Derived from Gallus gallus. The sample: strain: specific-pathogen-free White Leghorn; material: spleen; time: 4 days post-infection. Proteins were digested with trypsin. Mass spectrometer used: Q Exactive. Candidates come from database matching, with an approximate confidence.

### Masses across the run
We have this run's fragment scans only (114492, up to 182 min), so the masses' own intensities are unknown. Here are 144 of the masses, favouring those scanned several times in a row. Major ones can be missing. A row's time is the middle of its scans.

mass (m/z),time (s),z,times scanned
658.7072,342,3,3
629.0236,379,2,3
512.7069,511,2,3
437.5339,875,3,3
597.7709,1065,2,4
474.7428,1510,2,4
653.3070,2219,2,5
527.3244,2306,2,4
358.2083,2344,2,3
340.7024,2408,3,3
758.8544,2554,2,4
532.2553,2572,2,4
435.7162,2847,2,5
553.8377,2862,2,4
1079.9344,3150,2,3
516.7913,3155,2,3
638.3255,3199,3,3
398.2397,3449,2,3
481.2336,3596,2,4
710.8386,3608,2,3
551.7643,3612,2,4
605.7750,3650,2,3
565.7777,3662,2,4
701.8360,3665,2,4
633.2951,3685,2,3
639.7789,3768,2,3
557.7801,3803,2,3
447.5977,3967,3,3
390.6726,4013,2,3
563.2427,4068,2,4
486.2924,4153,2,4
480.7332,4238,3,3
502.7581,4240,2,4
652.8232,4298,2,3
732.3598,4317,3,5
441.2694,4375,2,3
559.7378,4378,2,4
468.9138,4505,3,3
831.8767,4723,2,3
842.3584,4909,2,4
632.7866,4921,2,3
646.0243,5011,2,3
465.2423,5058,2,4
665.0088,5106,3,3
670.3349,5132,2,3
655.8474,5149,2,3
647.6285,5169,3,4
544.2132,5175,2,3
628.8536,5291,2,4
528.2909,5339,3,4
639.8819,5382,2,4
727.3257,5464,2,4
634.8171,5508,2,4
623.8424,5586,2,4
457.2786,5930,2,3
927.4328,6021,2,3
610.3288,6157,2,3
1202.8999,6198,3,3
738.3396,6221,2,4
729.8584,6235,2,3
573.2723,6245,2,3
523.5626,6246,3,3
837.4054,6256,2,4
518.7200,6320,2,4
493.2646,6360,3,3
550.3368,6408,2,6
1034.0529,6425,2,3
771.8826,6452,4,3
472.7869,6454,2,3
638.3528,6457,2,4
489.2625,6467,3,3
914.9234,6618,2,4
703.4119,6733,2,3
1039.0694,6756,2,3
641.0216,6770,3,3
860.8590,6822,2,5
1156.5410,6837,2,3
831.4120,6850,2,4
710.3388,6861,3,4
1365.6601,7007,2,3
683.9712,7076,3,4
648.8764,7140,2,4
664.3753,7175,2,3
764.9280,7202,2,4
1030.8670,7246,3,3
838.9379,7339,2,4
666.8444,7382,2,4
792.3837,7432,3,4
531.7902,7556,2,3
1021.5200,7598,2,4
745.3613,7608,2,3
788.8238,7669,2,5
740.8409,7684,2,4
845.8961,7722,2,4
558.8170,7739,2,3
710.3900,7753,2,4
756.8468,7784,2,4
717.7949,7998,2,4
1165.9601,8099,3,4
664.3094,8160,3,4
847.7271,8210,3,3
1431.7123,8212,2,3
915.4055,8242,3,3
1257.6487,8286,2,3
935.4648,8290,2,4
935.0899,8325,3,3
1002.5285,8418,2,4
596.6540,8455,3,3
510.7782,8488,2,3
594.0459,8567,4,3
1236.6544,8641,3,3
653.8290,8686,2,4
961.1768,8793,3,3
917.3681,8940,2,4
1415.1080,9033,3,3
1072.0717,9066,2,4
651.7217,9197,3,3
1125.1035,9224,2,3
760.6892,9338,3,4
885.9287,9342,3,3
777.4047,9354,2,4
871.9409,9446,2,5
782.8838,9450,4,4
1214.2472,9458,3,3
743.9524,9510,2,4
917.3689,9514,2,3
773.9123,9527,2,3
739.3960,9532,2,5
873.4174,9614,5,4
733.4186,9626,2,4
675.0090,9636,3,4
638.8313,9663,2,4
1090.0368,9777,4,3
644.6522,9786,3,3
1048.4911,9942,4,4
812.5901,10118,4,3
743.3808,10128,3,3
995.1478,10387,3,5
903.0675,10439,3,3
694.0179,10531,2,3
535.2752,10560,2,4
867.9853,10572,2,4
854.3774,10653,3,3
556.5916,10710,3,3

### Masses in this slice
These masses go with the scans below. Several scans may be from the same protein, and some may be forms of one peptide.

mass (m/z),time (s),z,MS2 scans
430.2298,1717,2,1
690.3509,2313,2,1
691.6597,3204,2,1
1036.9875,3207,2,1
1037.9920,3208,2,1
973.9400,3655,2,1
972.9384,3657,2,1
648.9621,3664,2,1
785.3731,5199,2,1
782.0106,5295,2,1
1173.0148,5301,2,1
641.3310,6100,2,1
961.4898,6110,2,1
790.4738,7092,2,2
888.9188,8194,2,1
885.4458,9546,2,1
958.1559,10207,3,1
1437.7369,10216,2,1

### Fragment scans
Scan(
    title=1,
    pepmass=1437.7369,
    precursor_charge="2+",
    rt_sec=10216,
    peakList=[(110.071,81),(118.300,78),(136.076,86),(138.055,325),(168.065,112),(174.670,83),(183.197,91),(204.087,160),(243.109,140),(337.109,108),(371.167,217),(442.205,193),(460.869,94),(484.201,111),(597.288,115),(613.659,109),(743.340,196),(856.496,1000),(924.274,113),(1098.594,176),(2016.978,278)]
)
Peptide: NQQATEAITVC(mmts)TQVLQLEPTNVNALK as its M+2 isotope (60%)
What each peak is:
* 856.50 = y8
* 2016.98 = b18
* 371.17 = b3
* 743.34 = b7
* 442.21 = b4
* 1098.59 = y10
* 243.11 = b2

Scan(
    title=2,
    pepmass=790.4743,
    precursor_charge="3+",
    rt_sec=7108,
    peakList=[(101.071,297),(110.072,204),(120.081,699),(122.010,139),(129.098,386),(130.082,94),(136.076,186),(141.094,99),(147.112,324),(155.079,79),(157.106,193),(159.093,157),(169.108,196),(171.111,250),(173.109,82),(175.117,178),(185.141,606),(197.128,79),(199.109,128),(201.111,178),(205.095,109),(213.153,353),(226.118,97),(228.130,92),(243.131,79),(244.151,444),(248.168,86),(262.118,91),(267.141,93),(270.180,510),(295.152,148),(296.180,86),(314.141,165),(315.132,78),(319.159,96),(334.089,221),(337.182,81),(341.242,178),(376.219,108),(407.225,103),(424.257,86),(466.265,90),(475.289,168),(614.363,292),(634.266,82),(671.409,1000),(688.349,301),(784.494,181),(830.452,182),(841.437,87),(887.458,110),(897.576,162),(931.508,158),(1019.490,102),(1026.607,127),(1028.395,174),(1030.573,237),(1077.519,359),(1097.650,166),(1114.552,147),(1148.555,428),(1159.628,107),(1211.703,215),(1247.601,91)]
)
Peptide: none found
A peptide near this m/z would explain some peaks: VLGVNAELIPVVQTK (2+, m/z 790.47): y1 147.11, b3 270.18, y3 376.22, y4 475.29, y6 671.41, y7 784.49, y8 897.58, y10 1097.65, y11 1211.70

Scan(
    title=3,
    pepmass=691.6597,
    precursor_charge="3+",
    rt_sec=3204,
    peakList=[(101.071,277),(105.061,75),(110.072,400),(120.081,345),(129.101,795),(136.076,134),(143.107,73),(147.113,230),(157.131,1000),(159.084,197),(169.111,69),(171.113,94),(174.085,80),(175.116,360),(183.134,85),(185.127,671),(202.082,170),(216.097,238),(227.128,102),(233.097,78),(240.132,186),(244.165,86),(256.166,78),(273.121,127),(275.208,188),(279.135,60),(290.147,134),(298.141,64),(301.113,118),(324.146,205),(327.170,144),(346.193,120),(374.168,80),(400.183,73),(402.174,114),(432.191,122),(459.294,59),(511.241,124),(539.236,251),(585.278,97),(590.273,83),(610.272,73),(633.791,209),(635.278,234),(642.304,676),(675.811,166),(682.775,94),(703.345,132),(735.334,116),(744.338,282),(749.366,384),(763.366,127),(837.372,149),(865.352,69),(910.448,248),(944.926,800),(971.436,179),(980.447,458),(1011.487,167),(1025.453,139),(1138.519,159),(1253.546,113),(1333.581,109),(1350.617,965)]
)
Peptide: LASQWHPDNFQSEEEKK (99%)
What each peak is:
* 157.13 = a2
* 1350.62 = y11
* 944.93 = y15++
* 129.10 = y1-H2O
* 185.13 = b2
* 980.45 = y16++
* 110.07 = immonium H
* 749.37 = y6
* 120.08 = immonium F
* 744.34 = y12++
* 101.07 = immonium Q
* 539.24 = int SQWH
* 216.10 = int SQ
* 147.11 = y1
* 324.15 = int WH
* 275.21 = y2
* 971.44 = y16-H2O++
* 675.81 = y11++
* 1138.52 = y9
* 837.37 = y13++
* 735.33 = y12-H2O++
* 402.17 = int SQW
* 1253.55 = y10
* 1333.58 = y11-NH3
* 244.17 = a3
* 590.27 = b10-NH3++

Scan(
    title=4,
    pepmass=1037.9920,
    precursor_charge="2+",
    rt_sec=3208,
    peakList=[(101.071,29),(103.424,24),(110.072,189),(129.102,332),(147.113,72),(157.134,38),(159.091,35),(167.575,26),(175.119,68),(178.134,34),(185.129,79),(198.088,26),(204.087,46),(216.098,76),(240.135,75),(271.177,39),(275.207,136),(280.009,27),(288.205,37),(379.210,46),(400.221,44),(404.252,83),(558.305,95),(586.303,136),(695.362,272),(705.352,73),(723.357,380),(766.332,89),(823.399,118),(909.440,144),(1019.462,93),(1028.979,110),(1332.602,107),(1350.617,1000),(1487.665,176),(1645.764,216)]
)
Peptide: LASQWHPDNFQSEEEKK as its M+2 isotope (90%)
What each peak is:
* 1350.62 = y11
* 723.36 = b6
* 129.10 = y1-H2O
* 695.36 = a6
* 110.07 = immonium H
* 1487.67 = y12
* 586.30 = b5
* 275.21 = y2
* 1332.60 = y11-H2O
* 558.31 = a5
* 404.25 = y3
* 185.13 = b2
* 216.10 = int SQ
* 705.35 = b6-H2O
* 147.11 = y1
* 400.22 = b4
* 157.13 = a2
* 159.09 = immonium W
* 101.07 = immonium Q
* 198.09 = int SQ-H2O

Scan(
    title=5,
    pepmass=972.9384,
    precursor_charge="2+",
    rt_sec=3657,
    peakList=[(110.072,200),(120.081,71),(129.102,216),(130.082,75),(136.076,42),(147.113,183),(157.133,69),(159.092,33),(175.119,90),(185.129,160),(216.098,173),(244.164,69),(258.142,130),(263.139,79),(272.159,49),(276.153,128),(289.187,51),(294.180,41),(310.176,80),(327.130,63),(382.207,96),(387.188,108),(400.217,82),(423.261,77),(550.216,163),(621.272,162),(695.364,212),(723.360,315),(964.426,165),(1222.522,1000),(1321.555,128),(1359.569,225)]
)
Against scan 3, this peptide measures about 128.10 Da lighter. The peaks in common include that scan's b2 and y1. Shifted by that mass: scan 3's y6 to 621.27 (y5 here), y11 to 1222.52 (y10 here).
Peptide: LASQWHPDNFQSEEEK (99%)
What each peak is:
* 1222.52 = y10
* 723.36 = b6
* 1359.57 = y11
* 129.10 = y1-H2O
* 695.36 = a6
* 110.07 = immonium H
* 147.11 = y1
* 216.10 = int SQ
* 964.43 = parent-NH3++
* 621.27 = y5
* 185.13 = b2
* 258.14 = y2-H2O
* 276.15 = y2
* 387.19 = y3-H2O
* 382.21 = b4-H2O
* 400.22 = b4
* 120.08 = immonium F
* 157.13 = a2
* 244.16 = a3
* 327.13 = int PDN
* 272.16 = b3
* 159.09 = immonium W

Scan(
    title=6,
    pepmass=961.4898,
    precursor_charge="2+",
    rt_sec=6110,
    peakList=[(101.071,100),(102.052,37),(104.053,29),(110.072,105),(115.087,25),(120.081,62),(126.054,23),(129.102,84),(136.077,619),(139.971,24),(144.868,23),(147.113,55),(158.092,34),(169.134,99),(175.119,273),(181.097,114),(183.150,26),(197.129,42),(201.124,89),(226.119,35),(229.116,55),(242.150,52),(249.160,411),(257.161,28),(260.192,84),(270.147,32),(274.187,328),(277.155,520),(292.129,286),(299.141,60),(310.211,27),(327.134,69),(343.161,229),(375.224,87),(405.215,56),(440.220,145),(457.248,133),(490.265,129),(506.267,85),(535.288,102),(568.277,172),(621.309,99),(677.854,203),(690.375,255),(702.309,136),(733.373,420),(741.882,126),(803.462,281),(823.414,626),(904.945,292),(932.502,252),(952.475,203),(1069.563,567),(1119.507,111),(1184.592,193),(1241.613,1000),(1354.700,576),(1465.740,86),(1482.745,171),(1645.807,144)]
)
Peptide: IYYQLGDHELSLSEVR (99%)
What each peak is:
* 1241.61 = y11
* 823.41 = y14++
* 136.08 = immonium Y
* 1354.70 = y12
* 1069.56 = y9
* 277.16 = b2
* 733.37 = y13-NH3++
* 249.16 = a2
* 274.19 = y2
* 904.95 = y15++
* 292.13 = int YQ
* 803.46 = y7
* 175.12 = y1
* 690.38 = y6
* 932.50 = y8
* 677.85 = y12++
* 952.48 = parent-H2O++
* 1184.59 = y10
* 568.28 = b4
* 1482.75 = y13
* 440.22 = b3
* 1645.81 = y14
* 490.27 = y4
* 741.88 = y13++
* 1119.51 = b9
* 110.07 = immonium H
* 535.29 = y9++
* 101.07 = immonium Q
* 621.31 = y11++
* 201.12 = int LS
* 1465.74 = y13-NH3
* 327.13 = int YY
* 299.14 = int YY-CO
* 405.22 = int YQL
* 229.12 = int EV
* 242.15 = int QL
* 158.09 = y1-NH3
* 257.16 = y2-NH3

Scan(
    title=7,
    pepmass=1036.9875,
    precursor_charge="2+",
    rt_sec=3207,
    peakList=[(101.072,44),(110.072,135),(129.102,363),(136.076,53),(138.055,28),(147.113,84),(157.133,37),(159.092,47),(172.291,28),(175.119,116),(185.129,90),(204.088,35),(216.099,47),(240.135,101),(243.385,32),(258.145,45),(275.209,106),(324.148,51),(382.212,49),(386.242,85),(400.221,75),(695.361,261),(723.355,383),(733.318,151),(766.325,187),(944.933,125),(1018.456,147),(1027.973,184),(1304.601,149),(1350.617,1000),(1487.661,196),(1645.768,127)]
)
The same neutral mass as scan 3, at another charge and at about the same time. Shared peaks include scan 3's b2, y1, y2, y11 and y15++.
Peptide: LASQWHPDNFQSEEEKK (90%)
What each peak is:
* 1350.62 = y11
* 723.36 = b6
* 129.10 = y1-H2O
* 695.36 = a6
* 1487.66 = y12
* 1027.97 = parent-H2O++
* 110.07 = immonium H
* 944.93 = y15++
* 275.21 = y2
* 240.14 = int EK-H2O
* 185.13 = b2
* 386.24 = y3-H2O
* 147.11 = y1
* 400.22 = b4
* 324.15 = int WH
* 382.21 = b4-H2O
* 216.10 = int SQ
* 159.09 = immonium W
* 258.15 = int EK
* 101.07 = immonium Q
* 157.13 = a2

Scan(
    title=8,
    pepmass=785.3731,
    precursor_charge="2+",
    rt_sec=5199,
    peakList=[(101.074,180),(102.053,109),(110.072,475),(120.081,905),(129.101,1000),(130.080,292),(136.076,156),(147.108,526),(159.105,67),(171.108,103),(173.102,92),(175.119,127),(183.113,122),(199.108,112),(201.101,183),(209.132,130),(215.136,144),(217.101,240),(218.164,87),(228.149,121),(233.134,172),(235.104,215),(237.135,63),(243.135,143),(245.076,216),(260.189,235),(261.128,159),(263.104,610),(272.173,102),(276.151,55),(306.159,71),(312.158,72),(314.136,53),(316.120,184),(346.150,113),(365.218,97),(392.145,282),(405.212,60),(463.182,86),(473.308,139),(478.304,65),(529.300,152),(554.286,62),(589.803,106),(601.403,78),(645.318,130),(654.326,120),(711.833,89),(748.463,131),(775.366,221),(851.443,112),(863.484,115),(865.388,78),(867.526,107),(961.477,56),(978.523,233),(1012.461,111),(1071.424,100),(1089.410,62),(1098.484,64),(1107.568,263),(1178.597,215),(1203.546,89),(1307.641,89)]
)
Peptide: FDEAEDDFKNVLK (99%)
What each peak is:
* 129.10 = y1-H2O
* 120.08 = immonium F
* 263.10 = b2
* 392.15 = b3
* 1107.57 = y9
* 978.52 = y8
* 235.10 = a2
* 1178.60 = y10
* 473.31 = y4
* 748.46 = y6
* 645.32 = y11-H2O++
* 654.33 = y11++
* 863.48 = y7
* 102.05 = immonium E
* 589.80 = y10++
* 711.83 = y12++
* 1307.64 = y11
* 463.18 = b4
* 601.40 = y5
* 554.29 = y9++

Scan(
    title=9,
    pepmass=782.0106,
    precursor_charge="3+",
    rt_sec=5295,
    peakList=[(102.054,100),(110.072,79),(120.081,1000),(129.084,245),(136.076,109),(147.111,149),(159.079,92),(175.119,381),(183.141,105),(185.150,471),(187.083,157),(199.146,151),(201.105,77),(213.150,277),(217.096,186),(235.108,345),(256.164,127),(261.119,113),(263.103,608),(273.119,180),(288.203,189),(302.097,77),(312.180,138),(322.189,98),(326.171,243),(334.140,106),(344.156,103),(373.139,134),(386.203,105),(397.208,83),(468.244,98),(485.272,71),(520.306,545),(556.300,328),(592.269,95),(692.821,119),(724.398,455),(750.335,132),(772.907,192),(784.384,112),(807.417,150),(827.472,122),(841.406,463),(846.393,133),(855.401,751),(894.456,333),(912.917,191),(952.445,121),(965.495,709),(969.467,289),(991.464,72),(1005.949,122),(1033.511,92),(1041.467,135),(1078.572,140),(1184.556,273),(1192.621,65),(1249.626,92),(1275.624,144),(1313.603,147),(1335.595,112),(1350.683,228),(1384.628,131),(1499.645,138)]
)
Peptide: FDAGEDPLDAESQQGGGNPFHR (99%)
What each peak is:
* 120.08 = immonium F
* 855.40 = y16++
* 263.10 = b2
* 841.41 = y8
* 175.12 = y1
* 235.11 = a2
* 556.30 = y4
* 969.47 = y9
* 1184.56 = y11
* 326.17 = int DPL
* 912.92 = y17++
* 1313.60 = y12
* 312.18 = y2
* 1041.47 = y20++
* 846.39 = y16-H2O++
* 750.34 = y14++
* 1384.63 = y13
* 1005.95 = y19++
* 952.45 = y9-NH3
* 692.82 = y13++
* 784.38 = y7
* 334.14 = b3
* 344.16 = int SQQ
* 102.05 = immonium E
* 397.21 = int PLDA
* 110.07 = immonium H
* 302.10 = int GED

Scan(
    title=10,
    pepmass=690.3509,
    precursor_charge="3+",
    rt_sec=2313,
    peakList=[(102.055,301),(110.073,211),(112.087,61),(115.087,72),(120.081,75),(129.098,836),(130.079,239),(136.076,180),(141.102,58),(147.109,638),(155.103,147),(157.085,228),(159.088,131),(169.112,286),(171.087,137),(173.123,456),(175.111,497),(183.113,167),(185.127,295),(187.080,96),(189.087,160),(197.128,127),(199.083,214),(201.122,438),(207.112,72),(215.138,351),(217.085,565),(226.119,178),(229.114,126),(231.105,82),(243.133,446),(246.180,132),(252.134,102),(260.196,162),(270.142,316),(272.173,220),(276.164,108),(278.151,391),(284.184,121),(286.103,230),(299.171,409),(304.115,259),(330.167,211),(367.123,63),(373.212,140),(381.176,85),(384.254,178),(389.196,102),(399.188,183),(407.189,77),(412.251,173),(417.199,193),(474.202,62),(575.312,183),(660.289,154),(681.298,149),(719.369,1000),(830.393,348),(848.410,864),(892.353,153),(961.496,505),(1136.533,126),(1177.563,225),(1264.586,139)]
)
Peptide: none found

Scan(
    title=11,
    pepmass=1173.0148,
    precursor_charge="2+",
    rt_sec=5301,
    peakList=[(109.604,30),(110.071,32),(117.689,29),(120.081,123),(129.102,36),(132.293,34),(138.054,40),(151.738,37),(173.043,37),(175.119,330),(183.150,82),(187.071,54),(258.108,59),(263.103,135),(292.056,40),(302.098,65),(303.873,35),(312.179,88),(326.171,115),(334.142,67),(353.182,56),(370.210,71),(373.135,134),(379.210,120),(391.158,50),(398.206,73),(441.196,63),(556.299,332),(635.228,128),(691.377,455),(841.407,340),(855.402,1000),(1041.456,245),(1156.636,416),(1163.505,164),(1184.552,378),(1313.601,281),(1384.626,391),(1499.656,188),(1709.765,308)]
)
Peptide: FDAGEDPLDAESQQGGGNPFHR as its M+1 isotope (99%)
What each peak is:
* 855.40 = y16++
* 1384.63 = y13
* 1184.55 = y11
* 841.41 = y8
* 556.30 = y4
* 175.12 = y1
* 1313.60 = y12
* 1041.46 = y20++
* 1499.66 = y14
* 1163.51 = parent-H2O++
* 263.10 = b2
* 373.14 = int DAGE
* 635.23 = b6
* 120.08 = immonium F
* 326.17 = int DPL
* 312.18 = y2
* 334.14 = b3
* 302.10 = int GED
* 441.20 = int DPLD
* 258.11 = int AGE
* 187.07 = int DA
* 391.16 = b4
* 110.07 = immonium H

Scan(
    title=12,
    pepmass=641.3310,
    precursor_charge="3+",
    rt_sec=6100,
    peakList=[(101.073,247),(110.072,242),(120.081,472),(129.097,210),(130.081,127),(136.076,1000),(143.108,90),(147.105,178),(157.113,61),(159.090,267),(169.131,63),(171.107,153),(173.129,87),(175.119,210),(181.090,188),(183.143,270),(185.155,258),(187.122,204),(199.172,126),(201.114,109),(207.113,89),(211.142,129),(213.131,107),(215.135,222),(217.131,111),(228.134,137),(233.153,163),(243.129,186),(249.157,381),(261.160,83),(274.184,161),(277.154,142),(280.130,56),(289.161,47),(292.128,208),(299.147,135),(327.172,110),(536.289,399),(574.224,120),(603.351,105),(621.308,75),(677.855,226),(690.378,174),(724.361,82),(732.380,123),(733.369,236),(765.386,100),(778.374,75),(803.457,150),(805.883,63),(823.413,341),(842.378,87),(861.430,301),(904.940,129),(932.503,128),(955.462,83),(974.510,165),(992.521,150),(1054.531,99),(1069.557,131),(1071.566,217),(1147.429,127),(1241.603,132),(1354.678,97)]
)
The same neutral mass as scan 6, in a different charge state and at about the same time. Shared peaks include that scan's y8, y9, y11, y11++, y12, y12++, y14++ and y15++.
Peptide: IYYQLGDHELSLSEVR (90%)
What each peak is:
* 136.08 = immonium Y
* 249.16 = a2
* 823.41 = y14++
* 110.07 = immonium H
* 733.37 = y13-NH3++
* 677.86 = y12++
* 175.12 = y1
* 690.38 = y6
* 274.18 = y2
* 803.46 = y7
* 277.15 = b2
* 1241.60 = y11
* 1069.56 = y9
* 904.94 = y15++
* 932.50 = y8
* 603.35 = y5
* 1354.68 = y12
* 621.31 = y11++

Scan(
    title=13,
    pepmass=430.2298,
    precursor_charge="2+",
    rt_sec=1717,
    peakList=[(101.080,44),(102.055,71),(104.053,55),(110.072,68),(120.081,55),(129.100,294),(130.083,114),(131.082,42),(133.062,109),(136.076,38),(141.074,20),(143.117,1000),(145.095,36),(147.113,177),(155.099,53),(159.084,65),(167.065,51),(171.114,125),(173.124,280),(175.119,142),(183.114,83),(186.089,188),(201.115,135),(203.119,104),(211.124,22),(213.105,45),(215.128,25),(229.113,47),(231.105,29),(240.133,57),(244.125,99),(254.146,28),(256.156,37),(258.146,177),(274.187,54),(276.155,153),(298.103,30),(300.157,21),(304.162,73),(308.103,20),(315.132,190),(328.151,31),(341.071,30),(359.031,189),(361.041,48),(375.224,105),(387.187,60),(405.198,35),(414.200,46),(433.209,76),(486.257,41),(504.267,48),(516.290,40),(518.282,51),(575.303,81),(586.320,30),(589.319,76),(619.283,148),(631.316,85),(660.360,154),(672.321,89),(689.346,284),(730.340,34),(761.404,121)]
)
Peptide: GINAEVEK (99%)
What each peak is:
* 143.12 = a2
* 689.35 = y6
* 315.13 = int NAE
* 258.15 = y2-H2O
* 147.11 = y1
* 276.16 = y2
* 171.11 = b2
* 375.22 = y3
* 244.13 = y4-NH3++
* 672.32 = y6-NH3
* 575.30 = y5
* 102.06 = immonium E
* 504.27 = y4
* 414.20 = int NAEV
* 486.26 = y4-H2O
* 300.16 = int AEV

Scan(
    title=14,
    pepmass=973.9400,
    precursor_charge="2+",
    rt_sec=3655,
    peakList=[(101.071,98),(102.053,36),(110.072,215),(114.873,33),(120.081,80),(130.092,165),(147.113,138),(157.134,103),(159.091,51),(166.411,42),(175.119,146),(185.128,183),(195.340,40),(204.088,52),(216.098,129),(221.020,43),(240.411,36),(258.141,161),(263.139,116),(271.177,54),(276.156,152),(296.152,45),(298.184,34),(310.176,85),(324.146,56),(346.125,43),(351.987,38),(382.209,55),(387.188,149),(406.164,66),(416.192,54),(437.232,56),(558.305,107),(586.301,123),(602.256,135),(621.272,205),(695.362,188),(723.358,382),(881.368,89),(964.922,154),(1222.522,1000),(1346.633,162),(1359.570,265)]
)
Peptide: LASQWHPDNFQSEEEK as its M+2 isotope (90%)
What each peak is:
* 1222.52 = y10
* 723.36 = b6
* 1359.57 = y11
* 110.07 = immonium H
* 621.27 = y5
* 695.36 = a6
* 185.13 = b2
* 276.16 = y2
* 387.19 = y3-H2O
* 147.11 = y1
* 602.26 = int PDNFQ
* 216.10 = int SQ
* 586.30 = b5
* 558.31 = a5
* 157.13 = a2
* 101.07 = immonium Q
* 120.08 = immonium F
* 324.15 = int WH
* 382.21 = b4-H2O
* 159.09 = immonium W
* 296.15 = int WH-CO
* 346.13 = int SEE

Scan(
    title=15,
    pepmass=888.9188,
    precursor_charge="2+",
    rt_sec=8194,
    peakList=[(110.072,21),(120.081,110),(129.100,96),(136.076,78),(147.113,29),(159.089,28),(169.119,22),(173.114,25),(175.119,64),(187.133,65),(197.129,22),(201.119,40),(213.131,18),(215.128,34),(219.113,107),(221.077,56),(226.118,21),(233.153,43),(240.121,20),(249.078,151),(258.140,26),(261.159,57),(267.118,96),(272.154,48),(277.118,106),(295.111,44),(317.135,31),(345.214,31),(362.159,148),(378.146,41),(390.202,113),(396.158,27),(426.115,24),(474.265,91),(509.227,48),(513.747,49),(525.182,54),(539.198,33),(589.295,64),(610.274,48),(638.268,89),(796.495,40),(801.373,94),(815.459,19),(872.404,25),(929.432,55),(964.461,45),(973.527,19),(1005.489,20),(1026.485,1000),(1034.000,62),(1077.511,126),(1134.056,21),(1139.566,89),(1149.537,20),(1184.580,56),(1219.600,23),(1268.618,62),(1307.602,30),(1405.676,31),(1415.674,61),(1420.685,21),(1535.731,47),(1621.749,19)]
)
Peptide: C(mmts)VIFEIPGAPDDEAVR (99%)
What each peak is:
* 1026.49 = y10
* 249.08 = b2
* 362.16 = b3
* 390.20 = int IFE
* 120.08 = immonium F
* 277.12 = int FE
* 801.37 = y7
* 474.27 = y4
* 638.27 = b5
* 1139.57 = y11
* 175.12 = y1
* 589.30 = y5
* 1268.62 = y12
* 1415.67 = y13
* 261.16 = int IF
* 221.08 = a2
* 929.43 = y9
* 513.75 = y10++
* 509.23 = b4
* 610.27 = a5
* 872.40 = y8
* 226.12 = int PGA

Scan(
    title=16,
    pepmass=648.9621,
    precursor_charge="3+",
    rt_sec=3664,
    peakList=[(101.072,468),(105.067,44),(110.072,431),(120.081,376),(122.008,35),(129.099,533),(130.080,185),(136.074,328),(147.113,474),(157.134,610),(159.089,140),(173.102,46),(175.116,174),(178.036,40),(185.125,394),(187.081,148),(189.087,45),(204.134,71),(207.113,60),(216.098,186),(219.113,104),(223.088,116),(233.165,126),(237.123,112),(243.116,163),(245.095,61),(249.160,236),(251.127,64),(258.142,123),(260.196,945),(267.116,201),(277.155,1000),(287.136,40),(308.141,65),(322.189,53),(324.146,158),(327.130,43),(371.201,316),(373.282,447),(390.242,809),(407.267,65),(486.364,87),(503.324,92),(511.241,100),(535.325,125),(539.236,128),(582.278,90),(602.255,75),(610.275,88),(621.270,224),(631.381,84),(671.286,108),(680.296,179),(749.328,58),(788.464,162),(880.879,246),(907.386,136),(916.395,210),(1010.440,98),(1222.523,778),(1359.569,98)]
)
The same neutral mass as scan 5, in a different charge state and at about the same time. The peaks in common include scan 5's y1, y5, y10 and y11.
Peptide: LASQWHPDNFQSEEEK (99%)
What each peak is:
* 1222.52 = y10
* 157.13 = a2
* 147.11 = y1
* 101.07 = immonium Q
* 110.07 = immonium H
* 120.08 = immonium F
* 880.88 = y14++
* 621.27 = y5
* 916.40 = y15++
* 680.30 = y11++
* 159.09 = immonium W
* 907.39 = y15-H2O++
* 539.24 = int SQWH
* 258.14 = y2-H2O
* 671.29 = y11-H2O++
* 1010.44 = y8
* 1359.57 = y11
* 602.26 = int PDNFQ
* 749.33 = y6
* 327.13 = int PDN
* 287.14 = int ASQ

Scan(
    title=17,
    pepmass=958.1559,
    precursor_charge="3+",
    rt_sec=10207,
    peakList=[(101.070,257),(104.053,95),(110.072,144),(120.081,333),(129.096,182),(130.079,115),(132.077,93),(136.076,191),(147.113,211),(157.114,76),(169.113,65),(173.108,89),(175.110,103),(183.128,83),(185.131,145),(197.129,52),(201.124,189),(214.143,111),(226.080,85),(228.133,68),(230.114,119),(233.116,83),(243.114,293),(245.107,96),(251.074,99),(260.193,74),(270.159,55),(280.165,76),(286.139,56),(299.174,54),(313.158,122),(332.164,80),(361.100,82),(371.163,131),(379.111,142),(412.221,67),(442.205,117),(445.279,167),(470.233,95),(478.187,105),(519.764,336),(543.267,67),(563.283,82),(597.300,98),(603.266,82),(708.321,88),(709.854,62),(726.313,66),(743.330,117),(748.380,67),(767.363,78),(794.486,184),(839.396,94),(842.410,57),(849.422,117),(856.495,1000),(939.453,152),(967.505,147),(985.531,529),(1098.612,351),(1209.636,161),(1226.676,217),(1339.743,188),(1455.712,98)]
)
Peptide: NQQATEAITVC(mmts)TQVLQLEPTNVNALK (90%)
What each peak is:
* 856.50 = y8
* 985.53 = y9
* 1098.61 = y10
* 101.07 = immonium Q
* 1226.68 = y11
* 147.11 = y1
* 201.12 = int TV
* 1339.74 = y12
* 445.28 = y4
* 1209.64 = y11-NH3
* 939.45 = b9-H2O
* 967.51 = y9-H2O
* 379.11 = int C(mmts)TQ
* 371.16 = b3
* 230.11 = int TQ
* 442.21 = b4
* 743.33 = b7
* 597.30 = int PTNVNA
* 839.40 = b8-NH3
* 226.08 = b2-NH3
* 361.10 = int C(mmts)TQ-H2O
* 260.19 = y2
* 228.13 = int QV
* 412.22 = int PTNV
* 726.31 = b7-NH3
* 299.17 = int NAL

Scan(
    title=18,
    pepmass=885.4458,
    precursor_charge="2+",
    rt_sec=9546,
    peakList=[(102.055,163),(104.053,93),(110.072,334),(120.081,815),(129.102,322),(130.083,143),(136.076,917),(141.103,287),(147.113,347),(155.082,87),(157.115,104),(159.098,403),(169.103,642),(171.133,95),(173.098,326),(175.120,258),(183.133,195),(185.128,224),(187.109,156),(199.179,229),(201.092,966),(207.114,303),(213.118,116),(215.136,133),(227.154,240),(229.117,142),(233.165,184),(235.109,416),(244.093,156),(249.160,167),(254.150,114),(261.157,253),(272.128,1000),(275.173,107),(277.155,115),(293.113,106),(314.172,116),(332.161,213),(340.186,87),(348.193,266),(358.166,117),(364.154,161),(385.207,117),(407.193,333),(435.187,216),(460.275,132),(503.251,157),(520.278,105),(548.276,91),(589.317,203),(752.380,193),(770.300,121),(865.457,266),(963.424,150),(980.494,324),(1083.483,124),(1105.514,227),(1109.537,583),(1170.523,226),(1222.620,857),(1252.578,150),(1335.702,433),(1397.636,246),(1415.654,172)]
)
Peptide: AEAYLLEDLYEEAIK (99%)
What each peak is:
* 272.13 = b3
* 136.08 = immonium Y
* 1222.62 = y10
* 1109.54 = y9
* 1335.70 = y11
* 147.11 = y1
* 407.19 = a4
* 980.49 = y8
* 129.10 = y1-H2O
* 865.46 = y7
* 348.19 = int AYL
* 435.19 = b4
* 589.32 = y5
* 752.38 = y6
* 102.06 = immonium E
* 460.28 = y4
* 314.17 = int EAI
* 520.28 = a5
* 548.28 = b5

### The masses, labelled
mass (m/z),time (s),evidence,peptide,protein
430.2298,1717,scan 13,GINAEVEK,DNAJC3
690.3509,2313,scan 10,unknown,-
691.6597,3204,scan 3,LASQWHPDNFQSEEEKK,DNAJC3
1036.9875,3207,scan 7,LASQWHPDNFQSEEEKK,DNAJC3
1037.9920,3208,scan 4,LASQWHPDNFQSEEEKK as its M+2 isotope,DNAJC3
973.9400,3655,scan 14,LASQWHPDNFQSEEEK as its M+2 isotope,DNAJC3
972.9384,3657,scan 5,LASQWHPDNFQSEEEK,DNAJC3
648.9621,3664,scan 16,LASQWHPDNFQSEEEK,DNAJC3
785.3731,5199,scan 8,FDEAEDDFKNVLK,DNAJC3
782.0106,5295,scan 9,FDAGEDPLDAESQQGGGNPFHR,DNAJC3
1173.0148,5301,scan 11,FDAGEDPLDAESQQGGGNPFHR as its M+1 isotope,DNAJC3
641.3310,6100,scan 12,IYYQLGDHELSLSEVR,DNAJC3
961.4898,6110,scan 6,IYYQLGDHELSLSEVR,DNAJC3
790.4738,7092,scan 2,unknown,-
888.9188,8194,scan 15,C(mmts)VIFEIPGAPDDEAVR,RBM17
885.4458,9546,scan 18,AEAYLLEDLYEEAIK,DNAJC3
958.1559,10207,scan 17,NQQATEAITVC(mmts)TQVLQLEPTNVNALK,DNAJC3
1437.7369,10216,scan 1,NQQATEAITVC(mmts)TQVLQLEPTNVNALK as its M+2 isotope (uncertain),"DNAJC3, if the peptide is right"

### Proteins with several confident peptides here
- Scans 3, 4, 5, 6, 7, 8, 9, 11, 12, 13, 14, 16, 17 and 18: 8 peptides of DnaJ homolog subfamily C member 3 (DNAJC3, Q5ZI13). These scans cover residues 32-39, 120-132, 230-245, 318-343, 346-360, 416-432 and 457-478 of its 503 residues. Scan 1 may belong here too.